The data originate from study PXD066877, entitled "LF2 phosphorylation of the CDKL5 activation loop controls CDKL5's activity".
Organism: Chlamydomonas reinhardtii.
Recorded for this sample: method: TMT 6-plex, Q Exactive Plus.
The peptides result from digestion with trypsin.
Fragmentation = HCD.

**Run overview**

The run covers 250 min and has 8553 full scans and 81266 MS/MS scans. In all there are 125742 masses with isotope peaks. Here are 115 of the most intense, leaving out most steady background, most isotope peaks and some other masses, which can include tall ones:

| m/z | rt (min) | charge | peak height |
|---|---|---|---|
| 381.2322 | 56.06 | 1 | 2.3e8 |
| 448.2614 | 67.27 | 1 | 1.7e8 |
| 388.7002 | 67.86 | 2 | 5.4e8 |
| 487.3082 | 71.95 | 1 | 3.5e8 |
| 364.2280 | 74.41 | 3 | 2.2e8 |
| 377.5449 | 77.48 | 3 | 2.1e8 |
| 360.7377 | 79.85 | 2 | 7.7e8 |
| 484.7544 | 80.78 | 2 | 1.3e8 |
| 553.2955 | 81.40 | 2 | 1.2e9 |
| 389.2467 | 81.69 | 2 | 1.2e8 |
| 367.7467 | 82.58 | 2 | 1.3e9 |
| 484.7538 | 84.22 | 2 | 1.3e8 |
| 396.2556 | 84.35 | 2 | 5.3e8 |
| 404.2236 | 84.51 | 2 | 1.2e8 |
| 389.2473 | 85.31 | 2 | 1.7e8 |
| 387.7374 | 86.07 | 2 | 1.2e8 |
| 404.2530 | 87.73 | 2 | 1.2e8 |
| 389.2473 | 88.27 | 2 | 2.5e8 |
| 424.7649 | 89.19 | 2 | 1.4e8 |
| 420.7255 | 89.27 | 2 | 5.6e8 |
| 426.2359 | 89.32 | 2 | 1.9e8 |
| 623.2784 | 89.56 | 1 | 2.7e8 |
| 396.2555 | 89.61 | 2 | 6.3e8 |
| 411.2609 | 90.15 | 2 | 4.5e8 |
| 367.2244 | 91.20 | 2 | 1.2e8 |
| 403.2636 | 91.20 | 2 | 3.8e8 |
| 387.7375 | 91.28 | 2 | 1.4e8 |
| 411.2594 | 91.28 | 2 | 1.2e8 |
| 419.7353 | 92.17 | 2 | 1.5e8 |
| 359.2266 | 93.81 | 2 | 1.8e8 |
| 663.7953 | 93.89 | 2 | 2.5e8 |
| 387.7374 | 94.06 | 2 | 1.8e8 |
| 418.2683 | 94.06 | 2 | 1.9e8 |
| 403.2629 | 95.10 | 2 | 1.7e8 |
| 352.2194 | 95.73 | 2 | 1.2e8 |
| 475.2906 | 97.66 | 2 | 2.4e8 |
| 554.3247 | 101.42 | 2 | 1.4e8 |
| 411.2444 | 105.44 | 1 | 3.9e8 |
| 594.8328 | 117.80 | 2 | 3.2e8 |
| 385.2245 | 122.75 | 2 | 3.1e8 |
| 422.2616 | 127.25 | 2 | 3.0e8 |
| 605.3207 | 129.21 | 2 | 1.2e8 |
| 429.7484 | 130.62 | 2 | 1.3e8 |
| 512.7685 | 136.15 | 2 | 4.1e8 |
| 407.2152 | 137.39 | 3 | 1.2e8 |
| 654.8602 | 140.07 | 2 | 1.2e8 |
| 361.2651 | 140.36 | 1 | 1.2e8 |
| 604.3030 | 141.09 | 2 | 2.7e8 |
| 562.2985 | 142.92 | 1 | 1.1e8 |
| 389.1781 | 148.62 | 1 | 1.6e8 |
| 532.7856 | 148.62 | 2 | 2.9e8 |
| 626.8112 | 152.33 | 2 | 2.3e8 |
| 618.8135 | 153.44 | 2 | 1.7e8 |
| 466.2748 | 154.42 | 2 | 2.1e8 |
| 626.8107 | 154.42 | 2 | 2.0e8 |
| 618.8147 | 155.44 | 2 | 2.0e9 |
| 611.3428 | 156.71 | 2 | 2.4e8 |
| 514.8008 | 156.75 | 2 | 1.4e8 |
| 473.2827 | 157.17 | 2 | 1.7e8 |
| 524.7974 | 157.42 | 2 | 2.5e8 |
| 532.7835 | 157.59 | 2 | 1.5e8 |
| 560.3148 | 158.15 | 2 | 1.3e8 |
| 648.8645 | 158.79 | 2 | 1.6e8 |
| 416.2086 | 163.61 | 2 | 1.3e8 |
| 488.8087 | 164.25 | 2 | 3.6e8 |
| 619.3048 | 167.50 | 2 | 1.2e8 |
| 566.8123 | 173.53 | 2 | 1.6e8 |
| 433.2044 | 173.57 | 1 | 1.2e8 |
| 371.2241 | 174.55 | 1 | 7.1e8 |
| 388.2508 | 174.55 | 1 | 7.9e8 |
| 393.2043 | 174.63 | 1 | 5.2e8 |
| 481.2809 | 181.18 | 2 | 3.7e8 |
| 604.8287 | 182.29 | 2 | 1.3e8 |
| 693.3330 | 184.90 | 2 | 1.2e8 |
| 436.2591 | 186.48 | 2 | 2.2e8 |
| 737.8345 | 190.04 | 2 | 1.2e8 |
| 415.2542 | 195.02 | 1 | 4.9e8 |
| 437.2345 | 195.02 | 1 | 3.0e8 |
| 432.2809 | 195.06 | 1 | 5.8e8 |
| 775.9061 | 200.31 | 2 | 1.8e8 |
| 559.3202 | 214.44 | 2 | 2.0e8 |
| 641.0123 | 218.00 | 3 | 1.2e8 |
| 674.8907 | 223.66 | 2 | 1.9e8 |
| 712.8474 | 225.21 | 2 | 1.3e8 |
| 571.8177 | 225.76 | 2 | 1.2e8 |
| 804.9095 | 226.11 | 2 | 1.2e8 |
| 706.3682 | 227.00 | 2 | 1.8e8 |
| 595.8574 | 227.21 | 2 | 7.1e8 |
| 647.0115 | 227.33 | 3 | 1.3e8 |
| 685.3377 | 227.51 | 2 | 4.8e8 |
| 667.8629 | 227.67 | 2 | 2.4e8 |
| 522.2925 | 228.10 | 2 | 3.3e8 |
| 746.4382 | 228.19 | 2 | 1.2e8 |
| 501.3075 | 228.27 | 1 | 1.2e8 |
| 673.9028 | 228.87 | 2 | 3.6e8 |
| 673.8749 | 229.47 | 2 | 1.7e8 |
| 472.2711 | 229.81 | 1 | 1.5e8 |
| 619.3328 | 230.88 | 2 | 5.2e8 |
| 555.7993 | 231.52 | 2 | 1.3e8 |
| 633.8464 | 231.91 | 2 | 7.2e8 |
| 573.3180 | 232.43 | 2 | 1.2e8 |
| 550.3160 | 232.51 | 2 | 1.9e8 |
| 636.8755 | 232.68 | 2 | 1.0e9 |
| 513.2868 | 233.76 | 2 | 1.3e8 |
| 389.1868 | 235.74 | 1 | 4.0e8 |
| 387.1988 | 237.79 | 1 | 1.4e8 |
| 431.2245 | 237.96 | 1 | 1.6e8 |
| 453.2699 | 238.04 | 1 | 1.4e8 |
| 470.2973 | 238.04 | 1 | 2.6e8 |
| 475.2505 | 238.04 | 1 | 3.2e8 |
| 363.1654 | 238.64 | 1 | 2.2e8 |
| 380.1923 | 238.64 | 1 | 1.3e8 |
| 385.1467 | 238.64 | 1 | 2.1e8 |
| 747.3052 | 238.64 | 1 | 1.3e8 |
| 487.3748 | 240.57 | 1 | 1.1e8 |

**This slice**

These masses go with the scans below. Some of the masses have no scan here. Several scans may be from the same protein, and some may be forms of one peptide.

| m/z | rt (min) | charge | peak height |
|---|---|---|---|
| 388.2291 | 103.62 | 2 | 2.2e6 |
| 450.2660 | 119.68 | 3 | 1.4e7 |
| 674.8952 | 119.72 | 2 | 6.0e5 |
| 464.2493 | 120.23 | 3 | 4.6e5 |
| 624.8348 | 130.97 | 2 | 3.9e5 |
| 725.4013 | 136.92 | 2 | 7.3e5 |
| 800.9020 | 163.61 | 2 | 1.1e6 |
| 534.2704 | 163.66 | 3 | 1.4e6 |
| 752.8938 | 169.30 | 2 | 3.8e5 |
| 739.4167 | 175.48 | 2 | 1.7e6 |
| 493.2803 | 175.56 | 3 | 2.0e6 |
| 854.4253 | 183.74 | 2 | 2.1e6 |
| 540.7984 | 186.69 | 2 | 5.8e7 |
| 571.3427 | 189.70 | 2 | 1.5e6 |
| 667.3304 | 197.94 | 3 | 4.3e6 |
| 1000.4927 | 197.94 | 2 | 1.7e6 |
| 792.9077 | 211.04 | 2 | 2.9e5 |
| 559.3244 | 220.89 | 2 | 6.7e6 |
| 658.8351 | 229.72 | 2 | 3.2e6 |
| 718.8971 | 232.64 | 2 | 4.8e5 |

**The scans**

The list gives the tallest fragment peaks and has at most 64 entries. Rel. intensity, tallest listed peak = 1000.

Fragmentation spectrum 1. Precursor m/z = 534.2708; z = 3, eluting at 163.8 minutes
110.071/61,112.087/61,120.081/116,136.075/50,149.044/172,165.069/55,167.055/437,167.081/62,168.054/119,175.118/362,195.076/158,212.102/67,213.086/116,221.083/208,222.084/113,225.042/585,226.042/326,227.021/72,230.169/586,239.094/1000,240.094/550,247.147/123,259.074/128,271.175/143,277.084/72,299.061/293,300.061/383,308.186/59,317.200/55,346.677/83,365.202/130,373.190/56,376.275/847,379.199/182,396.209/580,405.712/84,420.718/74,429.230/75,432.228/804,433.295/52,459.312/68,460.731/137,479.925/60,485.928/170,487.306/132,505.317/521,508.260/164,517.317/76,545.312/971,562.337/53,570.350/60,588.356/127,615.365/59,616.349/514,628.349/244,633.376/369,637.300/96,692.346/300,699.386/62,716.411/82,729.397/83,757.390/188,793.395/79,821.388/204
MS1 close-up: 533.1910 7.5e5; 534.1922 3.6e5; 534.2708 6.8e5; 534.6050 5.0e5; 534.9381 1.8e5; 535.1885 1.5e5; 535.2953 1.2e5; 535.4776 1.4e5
Annotated peaks:
mz,ion
545.312,b_3
376.275,y_1
432.228,b_2
230.169,tag ion
505.317,y_2
616.349,y_3-NH3
633.376,y_3
692.346,b_4
628.349,b_4-CH4SO
821.388,b_5
757.390,b_5-CH4SO
487.306,y_2-H2O
716.411,y_4-CH4SO
793.395,a_5
517.317,a_3
308.186,y_3-H2O²⁺
615.365,y_3-H2O
317.200,b_1
Suggested sequence: (tmt)-SDLM(ox)EM(ox)QEK(tmt)
How sure: confident
Lower-ranked matches: -
Protein: Cilia- and flagella-associated protein 58 central coiled coil domain-containing protein (CHLRE_13g584400v5, A8HUA7)

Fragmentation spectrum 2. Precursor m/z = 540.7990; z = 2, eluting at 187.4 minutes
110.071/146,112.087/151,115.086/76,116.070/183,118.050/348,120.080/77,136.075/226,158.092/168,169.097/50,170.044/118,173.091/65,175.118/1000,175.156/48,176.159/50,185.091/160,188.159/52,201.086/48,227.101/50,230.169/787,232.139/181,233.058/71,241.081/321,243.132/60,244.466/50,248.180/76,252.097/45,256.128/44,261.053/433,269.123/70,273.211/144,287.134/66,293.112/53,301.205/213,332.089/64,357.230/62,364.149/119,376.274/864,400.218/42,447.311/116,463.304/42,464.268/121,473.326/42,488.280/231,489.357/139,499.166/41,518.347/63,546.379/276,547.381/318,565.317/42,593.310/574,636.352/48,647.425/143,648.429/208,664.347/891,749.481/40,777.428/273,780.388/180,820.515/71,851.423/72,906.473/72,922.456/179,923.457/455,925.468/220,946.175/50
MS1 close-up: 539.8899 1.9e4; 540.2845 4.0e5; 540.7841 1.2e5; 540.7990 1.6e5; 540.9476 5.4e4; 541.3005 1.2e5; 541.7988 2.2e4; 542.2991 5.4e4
Annotated peaks:
mz,ion
175.118,y_1
664.347,b_4
230.169,tag ion
593.310,b_3
777.428,b_5
488.280,y_4
136.075,imm(Y)
301.205,b_1
780.388,y_6
158.092,y_1-NH3
112.087,imm(R-NH3)
273.211,a_1
464.268,b_2
364.149,internal YEA
906.473,b_6
287.134,y_2-NH3
636.352,a_4
400.218,y_3-NH3
565.317,a_3
Suggested sequence: (tmt)-AYEALER
How sure: probable
Lower-ranked matches: -
Protein: Cilia- and flagella-associated protein 58 central coiled coil domain-containing protein (CHLRE_13g584400v5, A8HUA7)

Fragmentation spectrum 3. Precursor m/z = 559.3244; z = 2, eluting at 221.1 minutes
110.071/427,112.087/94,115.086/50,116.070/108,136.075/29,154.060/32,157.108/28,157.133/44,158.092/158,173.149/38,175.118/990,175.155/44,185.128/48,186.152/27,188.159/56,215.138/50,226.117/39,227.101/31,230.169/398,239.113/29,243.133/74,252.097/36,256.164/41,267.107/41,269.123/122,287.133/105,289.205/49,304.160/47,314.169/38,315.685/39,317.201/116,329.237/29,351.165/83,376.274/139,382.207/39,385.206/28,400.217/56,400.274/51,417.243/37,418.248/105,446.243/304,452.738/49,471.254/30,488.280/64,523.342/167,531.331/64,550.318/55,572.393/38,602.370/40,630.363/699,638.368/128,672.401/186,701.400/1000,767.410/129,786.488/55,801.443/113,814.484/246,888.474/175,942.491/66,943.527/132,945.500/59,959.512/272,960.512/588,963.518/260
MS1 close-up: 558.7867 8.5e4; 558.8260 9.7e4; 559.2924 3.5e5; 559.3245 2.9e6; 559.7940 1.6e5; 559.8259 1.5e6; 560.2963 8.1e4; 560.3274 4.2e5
Annotated peaks:
mz,ion
701.400,b_5
175.118,y_1
630.363,b_4
230.169,tag ion
446.243,b_2
814.484,b_6
672.401,y_6
158.092,y_1-NH3
943.527,b_7
317.201,b_1
801.443,y_7
287.133,y_2-NH3
418.248,a_2
112.087,imm(R-NH3)
243.133,internal EL
488.280,y_4
531.331,a_3
400.217,y_3-NH3
786.488,a_6
550.318,prec-H2O²⁺
215.138,internal EL-CO
289.205,a_1
185.128,internal LA
304.160,y_2
157.133,internal LA-CO
256.164,internal LAA
602.370,a_4
314.169,internal ELA
417.243,y_3
471.254,y_4-NH3
385.206,internal ELAA
157.108,y_1-H2O
Suggested sequence: (tmt)-SELAALER
How sure: confident
Lower-ranked matches: -
Protein: Cilia- and flagella-associated protein 58 central coiled coil domain-containing protein (CHLRE_13g584400v5, A8HUA7)

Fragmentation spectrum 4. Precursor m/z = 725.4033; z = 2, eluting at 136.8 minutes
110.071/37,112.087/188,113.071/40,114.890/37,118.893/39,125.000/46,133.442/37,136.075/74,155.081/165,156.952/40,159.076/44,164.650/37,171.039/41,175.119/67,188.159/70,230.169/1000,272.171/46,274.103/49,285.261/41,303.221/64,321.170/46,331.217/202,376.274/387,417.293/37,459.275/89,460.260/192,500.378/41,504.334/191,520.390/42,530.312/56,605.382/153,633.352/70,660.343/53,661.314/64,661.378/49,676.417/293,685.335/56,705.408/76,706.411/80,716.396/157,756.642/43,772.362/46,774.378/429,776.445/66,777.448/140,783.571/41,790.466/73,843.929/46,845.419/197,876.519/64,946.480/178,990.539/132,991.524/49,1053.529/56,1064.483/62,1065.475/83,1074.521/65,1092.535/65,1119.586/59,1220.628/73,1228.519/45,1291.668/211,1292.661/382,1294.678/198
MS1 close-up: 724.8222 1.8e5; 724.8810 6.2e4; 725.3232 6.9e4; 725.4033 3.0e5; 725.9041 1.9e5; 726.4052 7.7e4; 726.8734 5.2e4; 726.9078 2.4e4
Annotated peaks:
mz,ion
230.169,tag ion
774.378,b_5
376.274,y_1
676.417,y_4
331.217,b_1
845.419,b_6
460.260,b_2
504.334,y_2
946.480,b_7
716.396,prec-H2O²⁺
605.382,y_3
990.539,y_7
790.466,y_5
1074.521,b_8
303.221,a_1
1119.586,y_8
660.343,b_4
Suggested sequence: (tmt)-TQ(deam)AENATQK(tmt)
How sure: likely
Lower-ranked matches: (tmt)-TQAEN(deam)ATQK(tmt) (unlikely)
The doubt is over which residue is modified.
Protein: Cilia- and flagella-associated protein 58 central coiled coil domain-containing protein (CHLRE_13g584400v5, A8HUA7)

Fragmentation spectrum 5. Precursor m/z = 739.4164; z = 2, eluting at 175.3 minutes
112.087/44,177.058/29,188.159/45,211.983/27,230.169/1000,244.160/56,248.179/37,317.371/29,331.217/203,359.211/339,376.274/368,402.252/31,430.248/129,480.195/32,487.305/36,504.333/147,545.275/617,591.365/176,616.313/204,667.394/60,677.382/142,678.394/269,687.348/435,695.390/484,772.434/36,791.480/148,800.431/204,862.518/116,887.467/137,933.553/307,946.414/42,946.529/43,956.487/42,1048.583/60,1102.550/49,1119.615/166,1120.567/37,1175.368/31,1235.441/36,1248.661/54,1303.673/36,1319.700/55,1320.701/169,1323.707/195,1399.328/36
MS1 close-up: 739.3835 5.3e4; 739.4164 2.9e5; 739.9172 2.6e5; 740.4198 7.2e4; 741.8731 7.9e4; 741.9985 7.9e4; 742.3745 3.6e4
Annotated peaks:
mz,ion
230.169,tag ion
545.275,b_3
687.348,b_5
376.274,y_1
359.211,b_1
933.553,y_7
678.394,y_4
616.313,b_4
800.431,b_6
331.217,a_1
591.365,y_3
1119.615,y_9
791.480,y_5
504.333,y_2
887.467,b_7
430.248,b_2
862.518,y_6
1048.583,y_8
1102.550,b_9
956.487,b_8-H2O
772.434,a_6
487.305,y_2-NH3
402.252,a_2
Suggested sequence: (tmt)-EADAAISSQK(tmt)
How sure: confident
Lower-ranked matches: -
Protein: Cilia- and flagella-associated protein 58 central coiled coil domain-containing protein (CHLRE_13g584400v5, A8HUA7)

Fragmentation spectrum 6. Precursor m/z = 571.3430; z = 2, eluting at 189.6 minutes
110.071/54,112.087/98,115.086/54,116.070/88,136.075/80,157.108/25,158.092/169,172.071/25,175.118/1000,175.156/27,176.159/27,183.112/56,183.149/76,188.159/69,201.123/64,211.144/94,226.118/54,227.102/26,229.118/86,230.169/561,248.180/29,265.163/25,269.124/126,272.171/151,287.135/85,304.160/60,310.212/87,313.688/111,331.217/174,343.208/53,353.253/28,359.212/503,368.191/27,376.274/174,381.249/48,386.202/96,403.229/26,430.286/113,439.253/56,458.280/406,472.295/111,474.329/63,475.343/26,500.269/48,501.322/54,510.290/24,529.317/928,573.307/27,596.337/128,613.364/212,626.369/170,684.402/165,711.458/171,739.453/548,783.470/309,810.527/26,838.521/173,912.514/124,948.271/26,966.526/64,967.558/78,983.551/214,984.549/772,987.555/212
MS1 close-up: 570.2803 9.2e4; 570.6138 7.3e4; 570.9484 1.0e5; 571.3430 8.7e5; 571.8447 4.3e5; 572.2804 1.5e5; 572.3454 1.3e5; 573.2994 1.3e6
Annotated peaks:
mz,ion
175.118,y_1
529.317,b_3
230.169,tag ion
739.453,b_5
359.212,b_1
458.280,b_2
783.470,y_7
613.364,y_5
331.217,a_1
838.521,b_6
711.458,a_5
626.369,b_4
158.092,y_1-NH3
684.402,y_6
596.337,y_5-NH3
430.286,a_2
112.087,imm(R-NH3)
386.202,y_3-NH3
211.144,internal PI
310.212,internal PIV
229.118,internal VE
287.135,y_2-NH3
967.558,b_7
183.149,internal PI-CO
201.123,internal VE-CO
304.160,y_2
439.253,internal PIVE
501.322,a_3
381.249,internal VAPI
403.229,y_3
810.527,a_6
157.108,y_1-H2O
Suggested sequence: (tmt)-EVAPIVER
How sure: confident
Lower-ranked matches: -
Protein: Uncharacterized protein (CHLRE_03g210961v5, A8JBW3)

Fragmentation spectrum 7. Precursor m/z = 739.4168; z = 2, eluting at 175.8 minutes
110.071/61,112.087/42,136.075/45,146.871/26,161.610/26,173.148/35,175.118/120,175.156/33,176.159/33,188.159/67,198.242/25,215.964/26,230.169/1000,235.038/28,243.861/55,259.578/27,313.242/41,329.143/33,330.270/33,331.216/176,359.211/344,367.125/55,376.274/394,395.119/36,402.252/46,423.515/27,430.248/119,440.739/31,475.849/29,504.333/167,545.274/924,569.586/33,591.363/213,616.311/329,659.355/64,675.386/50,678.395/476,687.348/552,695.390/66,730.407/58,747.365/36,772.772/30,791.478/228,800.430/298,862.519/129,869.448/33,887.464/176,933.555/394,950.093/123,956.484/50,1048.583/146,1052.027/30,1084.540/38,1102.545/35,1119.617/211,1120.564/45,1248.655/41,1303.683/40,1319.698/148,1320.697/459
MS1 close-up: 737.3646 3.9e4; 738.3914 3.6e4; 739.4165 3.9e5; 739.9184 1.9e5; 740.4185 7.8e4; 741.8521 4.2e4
The same precursor as scan 5. The peaks in common include scan 5's y_2, y_3, y_4, y_5, y_6, y_7, y_8 and y_9.
Annotated peaks:
mz,ion
230.169,tag ion
545.274,b_3
687.348,b_5
678.395,y_4
376.274,y_1
933.555,y_7
359.211,b_1
616.311,b_4
800.430,b_6
791.478,y_5
591.363,y_3
1119.617,y_9
331.216,a_1
887.464,b_7
504.333,y_2
1048.583,y_8
862.519,y_6
430.248,b_2
659.355,a_5
730.407,prec-H2O²⁺
956.484,b_8-H2O
402.252,a_2
1084.540,b_9-H2O
1102.545,b_9
869.448,b_7-H2O
329.143,internal ADAA
Suggested sequence: (tmt)-EADAAISSQK(tmt)
How sure: confident
Lower-ranked matches: -
Protein: Cilia- and flagella-associated protein 58 central coiled coil domain-containing protein (CHLRE_13g584400v5, A8HUA7)

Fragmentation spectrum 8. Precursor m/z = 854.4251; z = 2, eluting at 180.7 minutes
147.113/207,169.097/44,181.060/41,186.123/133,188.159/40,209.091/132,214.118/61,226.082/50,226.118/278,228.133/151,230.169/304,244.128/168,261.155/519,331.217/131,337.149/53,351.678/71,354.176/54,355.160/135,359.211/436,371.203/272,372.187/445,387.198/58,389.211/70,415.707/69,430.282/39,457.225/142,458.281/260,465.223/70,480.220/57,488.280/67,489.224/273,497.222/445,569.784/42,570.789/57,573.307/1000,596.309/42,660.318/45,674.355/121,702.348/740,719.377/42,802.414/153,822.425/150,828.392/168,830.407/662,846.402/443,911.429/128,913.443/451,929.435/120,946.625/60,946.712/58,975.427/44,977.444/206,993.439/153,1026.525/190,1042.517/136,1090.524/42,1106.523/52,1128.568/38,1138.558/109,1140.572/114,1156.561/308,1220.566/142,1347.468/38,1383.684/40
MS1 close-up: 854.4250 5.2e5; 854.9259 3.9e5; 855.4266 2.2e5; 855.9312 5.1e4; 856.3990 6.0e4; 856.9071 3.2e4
Annotated peaks: nothing assigned
Suggested sequence: none found

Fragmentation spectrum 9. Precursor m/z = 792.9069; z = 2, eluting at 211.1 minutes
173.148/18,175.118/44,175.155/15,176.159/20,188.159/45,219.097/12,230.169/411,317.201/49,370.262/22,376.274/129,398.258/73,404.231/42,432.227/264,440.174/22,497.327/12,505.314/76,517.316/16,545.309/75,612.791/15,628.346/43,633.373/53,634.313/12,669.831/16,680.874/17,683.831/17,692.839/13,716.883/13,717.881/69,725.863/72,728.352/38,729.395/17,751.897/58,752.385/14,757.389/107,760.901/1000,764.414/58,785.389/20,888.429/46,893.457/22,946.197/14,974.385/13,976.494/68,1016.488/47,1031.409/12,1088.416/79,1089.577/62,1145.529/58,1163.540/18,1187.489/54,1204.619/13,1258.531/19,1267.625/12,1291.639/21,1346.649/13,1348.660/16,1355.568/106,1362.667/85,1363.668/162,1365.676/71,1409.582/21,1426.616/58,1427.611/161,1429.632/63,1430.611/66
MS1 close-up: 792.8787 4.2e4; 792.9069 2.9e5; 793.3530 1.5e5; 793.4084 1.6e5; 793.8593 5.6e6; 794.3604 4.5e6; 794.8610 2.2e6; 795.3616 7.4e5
Against scan 1, the neutral mass is about 15.99 Da lighter. Shared peaks include that scan's b_1, b_2, b_3, y_1, y_2 and y_3.
Annotated peaks:
mz,ion
760.901,prec-CH4SO²⁺
230.169,tag ion
432.227,b_2
376.274,y_1
757.389,b_5-CH4SO
505.314,y_2
545.309,b_3
976.494,y_6-CH4SO
1089.577,y_7-CH4SO
1145.529,b_8-CH4SO
764.414,y_4
633.373,y_3
317.201,b_1
1016.488,b_7-CH4SO
888.429,b_6-CH4SO
628.346,b_4-CH4SO
404.231,a_2
893.457,y_5
517.316,a_3
Suggested sequence: (tmt)-SDLM(ox)EMQEK(tmt)
How sure: confident
Lower-ranked matches: -
Protein: Cilia- and flagella-associated protein 58 central coiled coil domain-containing protein (CHLRE_13g584400v5, A8HUA7)

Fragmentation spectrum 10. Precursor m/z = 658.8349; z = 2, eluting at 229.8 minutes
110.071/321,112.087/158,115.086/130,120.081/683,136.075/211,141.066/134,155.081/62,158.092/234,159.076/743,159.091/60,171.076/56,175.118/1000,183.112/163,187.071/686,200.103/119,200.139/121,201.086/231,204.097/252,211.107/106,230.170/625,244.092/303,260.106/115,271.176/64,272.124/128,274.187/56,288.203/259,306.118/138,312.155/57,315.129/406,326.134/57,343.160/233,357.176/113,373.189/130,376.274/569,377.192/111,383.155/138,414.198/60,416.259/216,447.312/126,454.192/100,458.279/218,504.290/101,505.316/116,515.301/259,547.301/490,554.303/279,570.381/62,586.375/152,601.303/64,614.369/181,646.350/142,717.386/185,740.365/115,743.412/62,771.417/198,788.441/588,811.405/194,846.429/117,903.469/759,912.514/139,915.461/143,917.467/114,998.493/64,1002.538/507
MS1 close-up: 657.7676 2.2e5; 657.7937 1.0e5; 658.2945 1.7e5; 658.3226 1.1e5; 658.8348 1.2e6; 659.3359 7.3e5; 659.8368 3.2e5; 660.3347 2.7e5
Annotated peaks:
mz,ion
175.118,y_1
903.469,y_7
159.076,a_2
187.071,b_2
788.441,y_6
1002.538,y_8
547.301,y_4
315.129,b_3
244.092,internal DQ
288.203,y_2
158.092,y_1-NH3
343.160,internal QVD
416.259,y_3
771.417,y_6-NH3
112.087,imm(R-NH3)
373.189,internal QIM
200.103,internal AQ
260.106,internal MQ
357.176,internal DQI
271.176,y_2-NH3
414.198,b_4
Suggested sequence: DAQVDQIMQLR
How sure: confident
Lower-ranked matches: -
Protein: Cilia- and flagella-associated protein 58 central coiled coil domain-containing protein (CHLRE_13g584400v5, A8HUA7)

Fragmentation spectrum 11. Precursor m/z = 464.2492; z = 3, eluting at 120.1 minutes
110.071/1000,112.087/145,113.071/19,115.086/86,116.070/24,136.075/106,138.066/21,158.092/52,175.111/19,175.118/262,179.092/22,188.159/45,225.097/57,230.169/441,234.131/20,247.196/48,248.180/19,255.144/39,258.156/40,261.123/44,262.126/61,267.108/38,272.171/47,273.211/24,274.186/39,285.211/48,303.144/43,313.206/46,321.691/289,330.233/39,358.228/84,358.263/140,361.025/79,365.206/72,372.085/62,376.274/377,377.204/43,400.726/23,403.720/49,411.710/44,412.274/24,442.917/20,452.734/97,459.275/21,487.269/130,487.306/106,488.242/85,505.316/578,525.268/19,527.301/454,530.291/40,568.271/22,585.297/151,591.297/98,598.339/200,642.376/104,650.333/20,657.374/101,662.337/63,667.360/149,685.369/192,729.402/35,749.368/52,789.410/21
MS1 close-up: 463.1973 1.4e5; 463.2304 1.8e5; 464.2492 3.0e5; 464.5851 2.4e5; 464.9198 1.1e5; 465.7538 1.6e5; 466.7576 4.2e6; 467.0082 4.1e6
Annotated peaks:
mz,ion
110.071,imm(H)
505.316,y_2
527.301,b_3-CH4SO
230.169,tag ion
376.274,y_1
321.691,y_3²⁺
598.339,b_4-CH4SO
685.369,b_5-CH4SO
358.263,y_1-H2O
487.306,y_2-H2O
642.376,y_3
591.297,b_3
365.206,y_4²⁺
662.337,b_4
225.097,internal SH
749.368,b_5
377.204,b_1
267.108,internal HE
729.402,y_4
412.274,b_2-CH4SO
400.726,y_5²⁺
442.917,prec-CH4SO³⁺
Suggested sequence: (tmt)-M(ox)VDASHEK(tmt)
How sure: probable
Lower-ranked matches: -
Protein: Cilia- and flagella-associated protein 58 central coiled coil domain-containing protein (CHLRE_13g584400v5, A8HUA7)

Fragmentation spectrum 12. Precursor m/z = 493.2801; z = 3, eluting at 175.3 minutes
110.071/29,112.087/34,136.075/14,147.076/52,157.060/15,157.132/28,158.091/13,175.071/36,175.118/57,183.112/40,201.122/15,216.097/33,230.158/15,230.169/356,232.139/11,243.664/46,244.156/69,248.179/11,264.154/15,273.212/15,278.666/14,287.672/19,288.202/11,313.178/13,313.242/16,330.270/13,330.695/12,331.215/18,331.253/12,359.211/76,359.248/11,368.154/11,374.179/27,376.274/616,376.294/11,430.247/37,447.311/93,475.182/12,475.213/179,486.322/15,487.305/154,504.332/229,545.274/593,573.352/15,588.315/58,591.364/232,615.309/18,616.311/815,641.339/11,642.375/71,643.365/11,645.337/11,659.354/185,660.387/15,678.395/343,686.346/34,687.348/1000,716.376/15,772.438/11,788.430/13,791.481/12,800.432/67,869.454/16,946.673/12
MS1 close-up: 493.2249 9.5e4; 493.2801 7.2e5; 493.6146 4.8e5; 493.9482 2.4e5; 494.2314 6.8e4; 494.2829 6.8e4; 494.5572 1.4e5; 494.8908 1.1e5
The same neutral mass as scan 5, at another charge and at about the same time. The peaks in common include that scan's b_4, b_5, b_6, y_1, y_2, y_3, y_4 and y_5.
Annotated peaks:
mz,ion
687.348,b_5
616.311,b_4
376.274,y_1
545.274,b_3
230.169,tag ion
678.395,y_4
591.364,y_3
504.332,y_2
659.354,a_5
487.305,y_2-NH3
359.211,b_1
244.156,y_2-NH3²⁺
800.432,b_6
588.315,a_4
147.076,internal SS-CO
183.112,internal IS-H2O
430.247,b_2
175.071,internal SS
216.097,internal SQ
287.672,y_3-NH3²⁺
331.215,a_1
869.454,b_7-H2O
157.060,internal SS-H2O
486.322,y_2-H2O
660.387,y_4-H2O
201.122,internal IS
573.352,y_3-H2O
791.481,y_5
330.695,y_4-H2O²⁺
772.438,a_6
359.248,y_1-NH3
Suggested sequence: (tmt)-EADAAISSQK(tmt)
How sure: confident
Lower-ranked matches: -
Protein: Cilia- and flagella-associated protein 58 central coiled coil domain-containing protein (CHLRE_13g584400v5, A8HUA7)

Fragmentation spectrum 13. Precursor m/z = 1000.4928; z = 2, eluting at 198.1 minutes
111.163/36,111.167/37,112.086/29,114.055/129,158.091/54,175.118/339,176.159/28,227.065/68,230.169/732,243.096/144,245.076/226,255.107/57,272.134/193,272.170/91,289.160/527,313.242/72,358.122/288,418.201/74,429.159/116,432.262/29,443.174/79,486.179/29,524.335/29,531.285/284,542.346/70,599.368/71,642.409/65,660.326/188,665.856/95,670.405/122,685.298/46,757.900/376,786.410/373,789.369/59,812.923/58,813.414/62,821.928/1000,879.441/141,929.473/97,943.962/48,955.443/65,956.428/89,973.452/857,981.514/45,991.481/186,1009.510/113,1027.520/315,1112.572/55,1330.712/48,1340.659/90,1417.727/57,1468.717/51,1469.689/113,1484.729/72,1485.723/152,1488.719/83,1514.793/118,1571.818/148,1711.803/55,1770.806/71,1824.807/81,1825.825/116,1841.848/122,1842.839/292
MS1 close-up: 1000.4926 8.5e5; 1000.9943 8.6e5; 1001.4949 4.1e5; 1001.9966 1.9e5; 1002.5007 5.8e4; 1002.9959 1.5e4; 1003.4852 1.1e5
Annotated peaks:
mz,ion
821.928,y_13²⁺
973.452,y_8
230.169,tag ion
289.160,y_2
757.900,y_11²⁺
786.410,y_12²⁺
175.118,y_1
1027.520,b_8
358.122,b_3
531.285,y_4
245.076,internal ED
272.134,y_2-NH3
660.326,y_5
991.481,prec-H2O²⁺
1571.818,y_12
243.096,b_2
879.441,y_14²⁺
114.055,b_1
1514.793,y_11
429.159,b_4
1469.689,b_12
1009.510,b_8-H2O
665.856,y_9²⁺
956.428,y_8-NH3
443.174,internal PSEE
418.201,y_3
599.368,internal GPSK(tmt)
542.346,internal PSK(tmt)
227.065,internal ED-H2O
955.443,y_8-H2O
813.414,y_13-NH3²⁺
789.369,y_6
812.923,y_13-H2O²⁺
1417.727,y_10
1711.803,b_14
158.091,y_1-NH3
1330.712,y_9
943.962,y_15²⁺
685.298,internal PSEELE
486.179,b_5
524.335,internal PSK(tmt)-H2O
112.086,imm(R-NH3)
Suggested sequence: (ac)-AEDAGPSK(tmt)PSEELENR
How sure: confident
Lower-ranked matches: -
Protein: Cilia- and flagella-associated protein 58 central coiled coil domain-containing protein (CHLRE_13g584400v5, A8HUA7)

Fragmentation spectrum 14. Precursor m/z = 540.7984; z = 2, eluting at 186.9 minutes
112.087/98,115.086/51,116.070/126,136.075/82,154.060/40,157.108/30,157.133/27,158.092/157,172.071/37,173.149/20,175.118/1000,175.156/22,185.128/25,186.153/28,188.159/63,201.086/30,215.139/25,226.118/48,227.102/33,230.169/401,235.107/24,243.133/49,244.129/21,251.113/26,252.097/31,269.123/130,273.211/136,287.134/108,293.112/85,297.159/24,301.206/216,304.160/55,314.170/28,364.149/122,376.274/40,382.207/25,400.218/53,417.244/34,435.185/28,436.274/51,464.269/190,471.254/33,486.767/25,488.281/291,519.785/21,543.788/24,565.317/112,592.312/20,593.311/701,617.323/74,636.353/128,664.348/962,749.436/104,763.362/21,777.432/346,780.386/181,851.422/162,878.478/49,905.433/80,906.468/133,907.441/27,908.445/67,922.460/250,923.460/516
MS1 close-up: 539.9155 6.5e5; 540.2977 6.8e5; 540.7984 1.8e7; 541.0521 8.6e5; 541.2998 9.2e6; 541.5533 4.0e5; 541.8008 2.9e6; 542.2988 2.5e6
The same precursor as scan 2. Recurring here: that scan's b_2, b_3, b_4, b_5, b_6, y_1, y_4 and y_6.
Annotated peaks:
mz,ion
175.118,y_1
664.348,b_4
593.311,b_3
230.169,tag ion
777.432,b_5
488.281,y_4
301.206,b_1
464.269,b_2
780.386,y_6
158.092,y_1-NH3
273.211,a_1
906.468,b_6
636.353,a_4
364.149,internal YEA
565.317,a_3
287.134,y_2-NH3
749.436,a_5
112.087,imm(R-NH3)
293.112,internal YE
136.075,imm(Y)
617.323,y_5
304.160,y_2
400.218,y_3-NH3
436.274,a_2
243.133,internal LE
878.478,a_6
417.244,y_3
471.254,y_4-NH3
157.108,y_1-H2O
201.086,internal EA
314.170,internal EAL
157.133,internal AL-CO
215.139,internal LE-CO
185.128,internal AL
763.362,y_6-NH3
Suggested sequence: (tmt)-AYEALER
How sure: confident
Lower-ranked matches: -
Protein: Cilia- and flagella-associated protein 58 central coiled coil domain-containing protein (CHLRE_13g584400v5, A8HUA7)

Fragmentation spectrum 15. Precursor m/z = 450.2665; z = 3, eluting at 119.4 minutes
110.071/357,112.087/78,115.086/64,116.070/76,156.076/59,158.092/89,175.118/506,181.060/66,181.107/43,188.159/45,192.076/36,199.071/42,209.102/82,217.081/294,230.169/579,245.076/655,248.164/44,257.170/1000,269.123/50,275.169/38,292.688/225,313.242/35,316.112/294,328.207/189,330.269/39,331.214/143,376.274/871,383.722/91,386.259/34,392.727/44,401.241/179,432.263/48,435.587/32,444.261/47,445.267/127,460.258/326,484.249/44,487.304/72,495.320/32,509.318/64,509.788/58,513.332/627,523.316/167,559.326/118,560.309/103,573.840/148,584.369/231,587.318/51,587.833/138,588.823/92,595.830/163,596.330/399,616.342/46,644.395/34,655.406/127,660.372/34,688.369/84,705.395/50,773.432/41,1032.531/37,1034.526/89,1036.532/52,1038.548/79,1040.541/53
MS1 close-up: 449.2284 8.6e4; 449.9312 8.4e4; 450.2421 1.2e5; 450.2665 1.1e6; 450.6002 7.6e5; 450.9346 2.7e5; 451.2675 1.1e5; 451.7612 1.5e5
Annotated peaks:
mz,ion
230.169,tag ion
175.118,y_1
460.258,b_2
523.316,b_5²⁺
331.214,b_1
587.833,b_6²⁺
445.267,y_5²⁺
559.326,b_3
158.092,y_1-NH3
688.369,b_4
112.087,imm(R-NH3)
509.788,y_6²⁺
432.263,a_2
444.261,prec-H2O³⁺
773.432,y_4-NH3
660.372,a_4
644.395,y_3-NH3
Suggested sequence: (tmt)-TEVEK(tmt)ER
How sure: confident
Lower-ranked matches: -
Protein: Cilia- and flagella-associated protein 58 central coiled coil domain-containing protein (CHLRE_13g584400v5, A8HUA7)

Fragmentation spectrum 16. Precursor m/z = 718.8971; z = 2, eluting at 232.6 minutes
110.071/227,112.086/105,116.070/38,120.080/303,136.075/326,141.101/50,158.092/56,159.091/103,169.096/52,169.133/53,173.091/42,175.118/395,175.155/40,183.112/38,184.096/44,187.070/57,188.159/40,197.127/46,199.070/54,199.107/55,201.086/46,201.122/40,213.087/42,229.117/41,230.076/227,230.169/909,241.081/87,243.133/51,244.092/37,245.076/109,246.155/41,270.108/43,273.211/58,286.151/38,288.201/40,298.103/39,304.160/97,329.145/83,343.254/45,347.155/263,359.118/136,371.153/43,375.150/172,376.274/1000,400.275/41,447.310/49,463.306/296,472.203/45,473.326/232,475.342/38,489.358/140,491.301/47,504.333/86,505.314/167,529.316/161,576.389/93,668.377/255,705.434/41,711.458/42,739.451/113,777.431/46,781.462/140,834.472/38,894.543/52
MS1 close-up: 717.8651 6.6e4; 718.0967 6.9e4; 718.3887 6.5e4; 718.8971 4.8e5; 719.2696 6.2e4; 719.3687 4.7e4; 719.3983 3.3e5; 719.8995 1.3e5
Annotated peaks:
mz,ion
376.274,y_1
230.169,tag ion
136.075,imm(Y)
668.377,y_3
230.076,b_2
505.314,y_2
781.462,y_4
359.118,b_3
894.543,y_5
472.203,b_4
Suggested sequence: NDELALLYEK(tmt)
How sure: confident
Lower-ranked matches: -
Protein: Cilia- and flagella-associated protein 58 central coiled coil domain-containing protein (CHLRE_13g584400v5, A8HUA7)

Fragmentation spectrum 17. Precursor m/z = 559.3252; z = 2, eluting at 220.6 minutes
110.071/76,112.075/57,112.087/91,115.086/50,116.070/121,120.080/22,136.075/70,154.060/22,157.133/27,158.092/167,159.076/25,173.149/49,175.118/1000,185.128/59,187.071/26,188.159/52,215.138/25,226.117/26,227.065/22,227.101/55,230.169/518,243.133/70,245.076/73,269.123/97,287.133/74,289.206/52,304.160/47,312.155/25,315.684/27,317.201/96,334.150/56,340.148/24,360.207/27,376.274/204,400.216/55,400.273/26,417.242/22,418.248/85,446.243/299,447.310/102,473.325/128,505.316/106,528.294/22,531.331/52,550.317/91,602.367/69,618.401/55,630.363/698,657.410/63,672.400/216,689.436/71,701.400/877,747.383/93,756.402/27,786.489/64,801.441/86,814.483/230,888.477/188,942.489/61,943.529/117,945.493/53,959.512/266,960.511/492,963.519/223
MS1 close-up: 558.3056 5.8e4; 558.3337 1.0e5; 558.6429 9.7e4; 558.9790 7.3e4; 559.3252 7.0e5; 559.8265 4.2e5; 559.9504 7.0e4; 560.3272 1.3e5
Same precursor as scan 3. Recurring here: that scan's b_5, b_6, b_7, y_1, y_2, y_3, y_6 and y_7.
Annotated peaks:
mz,ion
175.118,y_1
701.400,b_5
630.363,b_4
230.169,tag ion
446.243,b_2
814.483,b_6
672.400,y_6
158.092,y_1-NH3
943.529,b_7
317.201,b_1
112.087,imm(R-NH3)
550.317,prec-H2O²⁺
801.441,y_7
418.248,a_2
287.133,y_2-NH3
243.133,internal EL
602.367,a_4
786.489,a_6
185.128,internal LA
400.216,y_3-NH3
531.331,a_3
289.206,a_1
304.160,y_2
157.133,internal LA-CO
215.138,internal EL-CO
417.242,y_3
Suggested sequence: (tmt)-SELAALER
How sure: confident
Lower-ranked matches: -
Protein: Cilia- and flagella-associated protein 58 central coiled coil domain-containing protein (CHLRE_13g584400v5, A8HUA7)

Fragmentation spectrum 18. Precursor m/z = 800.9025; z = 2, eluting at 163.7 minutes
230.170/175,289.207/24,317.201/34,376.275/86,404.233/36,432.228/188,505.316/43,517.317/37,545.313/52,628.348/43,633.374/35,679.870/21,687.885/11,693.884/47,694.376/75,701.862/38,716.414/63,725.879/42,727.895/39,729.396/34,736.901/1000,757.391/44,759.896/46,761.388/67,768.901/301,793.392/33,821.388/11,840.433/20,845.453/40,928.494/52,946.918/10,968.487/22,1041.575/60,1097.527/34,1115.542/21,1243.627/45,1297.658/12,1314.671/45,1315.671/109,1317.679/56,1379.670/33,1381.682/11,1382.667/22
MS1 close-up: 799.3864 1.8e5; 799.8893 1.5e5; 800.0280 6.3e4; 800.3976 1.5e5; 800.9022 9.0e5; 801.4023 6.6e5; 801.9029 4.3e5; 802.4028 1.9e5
Same neutral mass as scan 1, in a different charge state and at about the same time. The peaks in common include scan 1's b_1, b_2, b_3, b_5, y_1, y_2 and y_3.
Annotated peaks:
mz,ion
768.901,prec-CH4SO²⁺
432.228,b_2
230.170,tag ion
376.275,y_1
716.414,y_4-CH4SO
545.313,b_3
757.391,b_5-CH4SO
505.316,y_2
628.348,b_4-CH4SO
845.453,y_5-CH4SO
517.317,a_3
404.233,a_2
633.374,y_3
317.201,b_1
793.392,a_5
289.207,a_1
821.388,b_5
Suggested sequence: (tmt)-SDLM(ox)EM(ox)QEK(tmt)
How sure: confident
Lower-ranked matches: -
Protein: Cilia- and flagella-associated protein 58 central coiled coil domain-containing protein (CHLRE_13g584400v5, A8HUA7)

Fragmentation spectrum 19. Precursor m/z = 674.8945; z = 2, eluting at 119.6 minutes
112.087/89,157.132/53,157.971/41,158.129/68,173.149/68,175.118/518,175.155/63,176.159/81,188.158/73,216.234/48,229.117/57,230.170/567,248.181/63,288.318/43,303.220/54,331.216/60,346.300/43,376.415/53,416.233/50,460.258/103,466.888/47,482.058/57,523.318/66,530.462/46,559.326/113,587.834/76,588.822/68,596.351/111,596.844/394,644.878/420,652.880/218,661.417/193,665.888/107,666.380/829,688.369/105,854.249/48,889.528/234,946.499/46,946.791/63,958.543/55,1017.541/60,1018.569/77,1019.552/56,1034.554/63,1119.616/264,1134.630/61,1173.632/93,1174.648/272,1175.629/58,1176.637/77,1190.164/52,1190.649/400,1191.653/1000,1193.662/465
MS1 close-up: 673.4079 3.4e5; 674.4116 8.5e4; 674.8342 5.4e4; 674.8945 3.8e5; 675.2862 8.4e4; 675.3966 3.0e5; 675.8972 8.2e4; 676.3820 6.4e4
The same neutral mass as scan 15, in a different charge state and at about the same time. The peaks in common include scan 15's b_1, b_2, b_3, b_4, b_5²⁺, b_6²⁺ and y_1.
Annotated peaks:
mz,ion
666.380,prec-NH3²⁺
230.170,tag ion
175.118,y_1
889.528,y_5
661.417,y_3
559.326,b_3
665.888,prec-H2O²⁺
688.369,b_4
460.258,b_2
112.087,imm(R-NH3)
1018.569,y_6
587.834,b_6²⁺
523.318,b_5²⁺
331.216,b_1
303.220,a_1
Suggested sequence: (tmt)-TEVEK(tmt)ER
How sure: probable
Lower-ranked matches: -
Protein: Cilia- and flagella-associated protein 58 central coiled coil domain-containing protein (CHLRE_13g584400v5, A8HUA7)

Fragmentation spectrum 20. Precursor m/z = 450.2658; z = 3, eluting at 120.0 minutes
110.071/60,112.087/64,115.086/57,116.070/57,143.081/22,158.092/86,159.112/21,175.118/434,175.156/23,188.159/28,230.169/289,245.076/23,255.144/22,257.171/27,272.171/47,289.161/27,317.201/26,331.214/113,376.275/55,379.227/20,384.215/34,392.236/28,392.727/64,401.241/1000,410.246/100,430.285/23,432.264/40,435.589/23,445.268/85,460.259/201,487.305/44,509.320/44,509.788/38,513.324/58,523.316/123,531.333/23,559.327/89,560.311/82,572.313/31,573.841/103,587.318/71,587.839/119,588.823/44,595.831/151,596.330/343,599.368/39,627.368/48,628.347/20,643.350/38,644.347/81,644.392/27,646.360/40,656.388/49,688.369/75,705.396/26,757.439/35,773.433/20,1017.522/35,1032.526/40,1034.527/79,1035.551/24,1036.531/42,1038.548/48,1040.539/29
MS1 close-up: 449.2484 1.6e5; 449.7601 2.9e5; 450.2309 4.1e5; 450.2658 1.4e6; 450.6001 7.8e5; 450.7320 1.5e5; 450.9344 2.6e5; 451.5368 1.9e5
The same neutral mass as scan 19, in a different charge state and at about the same time. The peaks in common include scan 19's b_1, b_2, b_3, b_4, b_5²⁺, b_6²⁺ and y_1.
Annotated peaks:
mz,ion
175.118,y_1
230.169,tag ion
460.259,b_2
523.316,b_5²⁺
587.839,b_6²⁺
331.214,b_1
559.327,b_3
158.092,y_1-NH3
445.268,y_5²⁺
688.369,b_4
112.087,imm(R-NH3)
432.264,a_2
509.788,y_6²⁺
644.392,y_3-NH3
531.333,a_3
773.433,y_4-NH3
Suggested sequence: (tmt)-TEVEK(tmt)ER
How sure: confident
Lower-ranked matches: -
Protein: Cilia- and flagella-associated protein 58 central coiled coil domain-containing protein (CHLRE_13g584400v5, A8HUA7)

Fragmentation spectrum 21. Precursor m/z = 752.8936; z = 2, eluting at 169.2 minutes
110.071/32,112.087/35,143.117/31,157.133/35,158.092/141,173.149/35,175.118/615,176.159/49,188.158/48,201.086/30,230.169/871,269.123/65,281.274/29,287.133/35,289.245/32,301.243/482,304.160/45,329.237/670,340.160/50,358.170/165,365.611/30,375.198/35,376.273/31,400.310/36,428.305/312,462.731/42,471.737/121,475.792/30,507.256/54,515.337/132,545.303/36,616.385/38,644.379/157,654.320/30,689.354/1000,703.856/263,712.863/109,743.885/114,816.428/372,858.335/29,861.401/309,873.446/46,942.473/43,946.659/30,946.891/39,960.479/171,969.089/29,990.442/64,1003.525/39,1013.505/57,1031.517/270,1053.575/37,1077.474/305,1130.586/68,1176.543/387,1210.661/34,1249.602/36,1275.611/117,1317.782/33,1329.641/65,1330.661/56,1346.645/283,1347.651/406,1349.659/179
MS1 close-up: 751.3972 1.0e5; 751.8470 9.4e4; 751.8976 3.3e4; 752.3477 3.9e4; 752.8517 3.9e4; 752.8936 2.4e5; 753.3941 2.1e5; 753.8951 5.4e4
Annotated peaks:
mz,ion
689.354,y_7
230.169,tag ion
329.237,b_1
175.118,y_1
301.243,a_1
1176.543,y_12
816.428,b_6
428.305,b_2
861.401,y_9
1077.474,y_11
1031.517,b_9
960.479,b_8
358.170,y_3-NH3
644.379,b_4
158.092,y_1-NH3
515.337,b_3
743.885,prec-H2O²⁺
1130.586,b_10
990.442,y_10
1013.505,b_9-H2O
1330.661,b_12
873.446,b_7
304.160,y_2
942.473,b_8-H2O
1003.525,a_9
616.385,a_4
400.310,a_2
545.303,y_5
112.087,imm(R-NH3)
287.133,y_2-NH3
375.198,y_3
201.086,internal AE
Suggested sequence: (tmt)-VVSEGDGSAVAER
How sure: confident
Lower-ranked matches: -
Protein: Alcohol dehydrogenase-like N-terminal domain-containing protein (CHLRE_06g305600v5, A0A2K3DR99)

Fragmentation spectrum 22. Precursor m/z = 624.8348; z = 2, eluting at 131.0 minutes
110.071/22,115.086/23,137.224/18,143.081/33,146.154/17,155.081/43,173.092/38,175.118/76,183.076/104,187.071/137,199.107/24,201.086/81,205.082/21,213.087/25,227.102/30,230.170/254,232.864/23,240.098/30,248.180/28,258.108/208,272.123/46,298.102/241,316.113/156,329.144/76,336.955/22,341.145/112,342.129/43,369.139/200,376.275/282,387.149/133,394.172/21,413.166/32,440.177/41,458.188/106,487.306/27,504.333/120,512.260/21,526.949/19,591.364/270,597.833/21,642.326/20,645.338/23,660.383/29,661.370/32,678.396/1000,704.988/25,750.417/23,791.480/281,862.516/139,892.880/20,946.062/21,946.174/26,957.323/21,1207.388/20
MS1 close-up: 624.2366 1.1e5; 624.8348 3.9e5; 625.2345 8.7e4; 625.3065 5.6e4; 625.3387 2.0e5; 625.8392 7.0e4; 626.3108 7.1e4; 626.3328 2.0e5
Relative to scan 5, the neutral mass is about 229.16 Da lighter. The peaks in common include scan 5's y_1, y_2, y_3, y_4, y_5 and y_6. Moved by the same mass: scan 5's b_2 to 201.086, b_3 to 316.113, b_4 to 387.149, b_5 to 458.188.
Annotated peaks:
mz,ion
678.396,y_4
376.275,y_1
791.480,y_5
591.364,y_3
230.170,tag ion
298.102,b_3-H2O
258.108,internal ADA
369.139,b_4-H2O
316.113,b_3
862.516,y_6
187.071,internal AD
387.149,b_4
504.333,y_2
458.188,b_5
183.076,b_2-H2O
201.086,b_2
329.144,internal ADAA
440.177,b_5-H2O
173.092,a_2
143.081,internal AA
661.370,y_4-NH3
660.383,y_4-H2O
487.306,y_2-NH3
115.086,internal AA-CO
Suggested sequence: EADAAISSQK(tmt)
How sure: confident
Lower-ranked matches: -
Protein: Cilia- and flagella-associated protein 58 central coiled coil domain-containing protein (CHLRE_13g584400v5, A8HUA7)

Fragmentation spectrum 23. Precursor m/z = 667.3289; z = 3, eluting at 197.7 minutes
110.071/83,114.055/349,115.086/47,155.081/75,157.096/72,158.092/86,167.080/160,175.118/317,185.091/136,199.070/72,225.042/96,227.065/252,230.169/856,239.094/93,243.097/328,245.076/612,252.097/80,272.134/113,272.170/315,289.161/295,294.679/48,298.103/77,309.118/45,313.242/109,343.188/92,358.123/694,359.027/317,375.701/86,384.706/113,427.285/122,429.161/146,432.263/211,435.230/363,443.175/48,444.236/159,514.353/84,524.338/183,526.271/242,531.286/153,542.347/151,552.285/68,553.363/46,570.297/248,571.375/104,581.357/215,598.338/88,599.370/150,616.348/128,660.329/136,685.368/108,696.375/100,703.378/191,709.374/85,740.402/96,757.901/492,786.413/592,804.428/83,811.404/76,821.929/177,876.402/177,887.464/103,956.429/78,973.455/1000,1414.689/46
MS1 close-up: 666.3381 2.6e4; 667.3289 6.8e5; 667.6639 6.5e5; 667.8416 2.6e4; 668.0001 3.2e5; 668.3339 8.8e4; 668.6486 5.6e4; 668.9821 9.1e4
The same neutral mass as scan 13, at another charge and at about the same time. Recurring here: scan 13's y_1, y_2, y_4, y_5, y_8, y_11²⁺, y_12²⁺ and y_13²⁺.
Annotated peaks:
mz,ion
973.455,y_8
230.169,tag ion
358.123,b_3
245.076,internal ED
786.413,y_12²⁺
757.901,y_11²⁺
114.055,b_1
243.097,b_2
175.118,y_1
289.161,y_2
227.065,internal ED-H2O
524.338,internal PSK(tmt)-H2O
821.929,y_13²⁺
876.402,y_7
167.080,internal PS-H2O
531.286,y_4
542.347,internal PSK(tmt)
599.370,internal GPSK(tmt)
429.161,b_4
185.091,internal PS
660.329,y_5
272.134,y_2-NH3
158.092,y_1-NH3
709.374,y_10²⁺
956.429,y_8-NH3
155.081,internal GP
157.096,internal PS-CO
443.175,internal PSEE
Suggested sequence: (ac)-AEDAGPSK(tmt)PSEELENR
How sure: confident
Lower-ranked matches: -
Protein: Cilia- and flagella-associated protein 58 central coiled coil domain-containing protein (CHLRE_13g584400v5, A8HUA7)

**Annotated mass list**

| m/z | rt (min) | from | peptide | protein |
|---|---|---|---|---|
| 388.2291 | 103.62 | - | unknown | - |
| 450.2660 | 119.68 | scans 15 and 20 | (tmt)-TEVEK(tmt)ER | Cilia- and flagella-associated protein 58 central coiled coil domain-containing protein (A8HUA7) |
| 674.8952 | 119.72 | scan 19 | (tmt)-TEVEK(tmt)ER | Cilia- and flagella-associated protein 58 central coiled coil domain-containing protein (A8HUA7) |
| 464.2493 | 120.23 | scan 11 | (tmt)-M(ox)VDASHEK(tmt) | Cilia- and flagella-associated protein 58 central coiled coil domain-containing protein (A8HUA7) |
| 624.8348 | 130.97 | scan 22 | EADAAISSQK(tmt) | Cilia- and flagella-associated protein 58 central coiled coil domain-containing protein (A8HUA7) |
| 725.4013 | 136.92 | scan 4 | (tmt)-TQ(deam)AENATQK(tmt) (site uncertain) | Cilia- and flagella-associated protein 58 central coiled coil domain-containing protein (A8HUA7) |
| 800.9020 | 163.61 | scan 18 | (tmt)-SDLM(ox)EM(ox)QEK(tmt) | Cilia- and flagella-associated protein 58 central coiled coil domain-containing protein (A8HUA7) |
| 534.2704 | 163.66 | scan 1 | (tmt)-SDLM(ox)EM(ox)QEK(tmt) | Cilia- and flagella-associated protein 58 central coiled coil domain-containing protein (A8HUA7) |
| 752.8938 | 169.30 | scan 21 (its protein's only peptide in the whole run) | (tmt)-VVSEGDGSAVAER | Alcohol dehydrogenase-like N-terminal domain-containing protein (A0A2K3DR99) (rests on one peptide) |
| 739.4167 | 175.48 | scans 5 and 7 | (tmt)-EADAAISSQK(tmt) | Cilia- and flagella-associated protein 58 central coiled coil domain-containing protein (A8HUA7) |
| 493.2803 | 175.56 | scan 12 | (tmt)-EADAAISSQK(tmt) | Cilia- and flagella-associated protein 58 central coiled coil domain-containing protein (A8HUA7) |
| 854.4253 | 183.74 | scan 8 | unknown | - |
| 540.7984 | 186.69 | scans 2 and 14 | (tmt)-AYEALER | Cilia- and flagella-associated protein 58 central coiled coil domain-containing protein (A8HUA7) |
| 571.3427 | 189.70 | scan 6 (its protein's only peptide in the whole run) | (tmt)-EVAPIVER | Uncharacterized protein (A8JBW3) (rests on one peptide) |
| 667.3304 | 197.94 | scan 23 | (ac)-AEDAGPSK(tmt)PSEELENR | Cilia- and flagella-associated protein 58 central coiled coil domain-containing protein (A8HUA7) |
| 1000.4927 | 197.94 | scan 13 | (ac)-AEDAGPSK(tmt)PSEELENR | Cilia- and flagella-associated protein 58 central coiled coil domain-containing protein (A8HUA7) |
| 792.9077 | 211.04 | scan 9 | (tmt)-SDLM(ox)EMQEK(tmt) | Cilia- and flagella-associated protein 58 central coiled coil domain-containing protein (A8HUA7) |
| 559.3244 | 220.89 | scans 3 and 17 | (tmt)-SELAALER | Cilia- and flagella-associated protein 58 central coiled coil domain-containing protein (A8HUA7) |
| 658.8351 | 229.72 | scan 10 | DAQVDQIMQLR | Cilia- and flagella-associated protein 58 central coiled coil domain-containing protein (A8HUA7) |
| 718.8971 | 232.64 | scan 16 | NDELALLYEK(tmt) | Cilia- and flagella-associated protein 58 central coiled coil domain-containing protein (A8HUA7) |

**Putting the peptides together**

- Scans 1, 2, 3, 4, 5, 7, 9, 10, 11, 12, 13, 14, 15, 16, 17, 18, 19, 20, 22 and 23: 10 peptides of Cilia- and flagella-associated protein 58 central coiled coil domain-containing protein (CHLRE_13g584400v5, A8HUA7). These scans cover residues 2-24, 108-115, 166-185, 348-354, 359-366, 397-405, 573-582 and 624-633 of its 868 residues.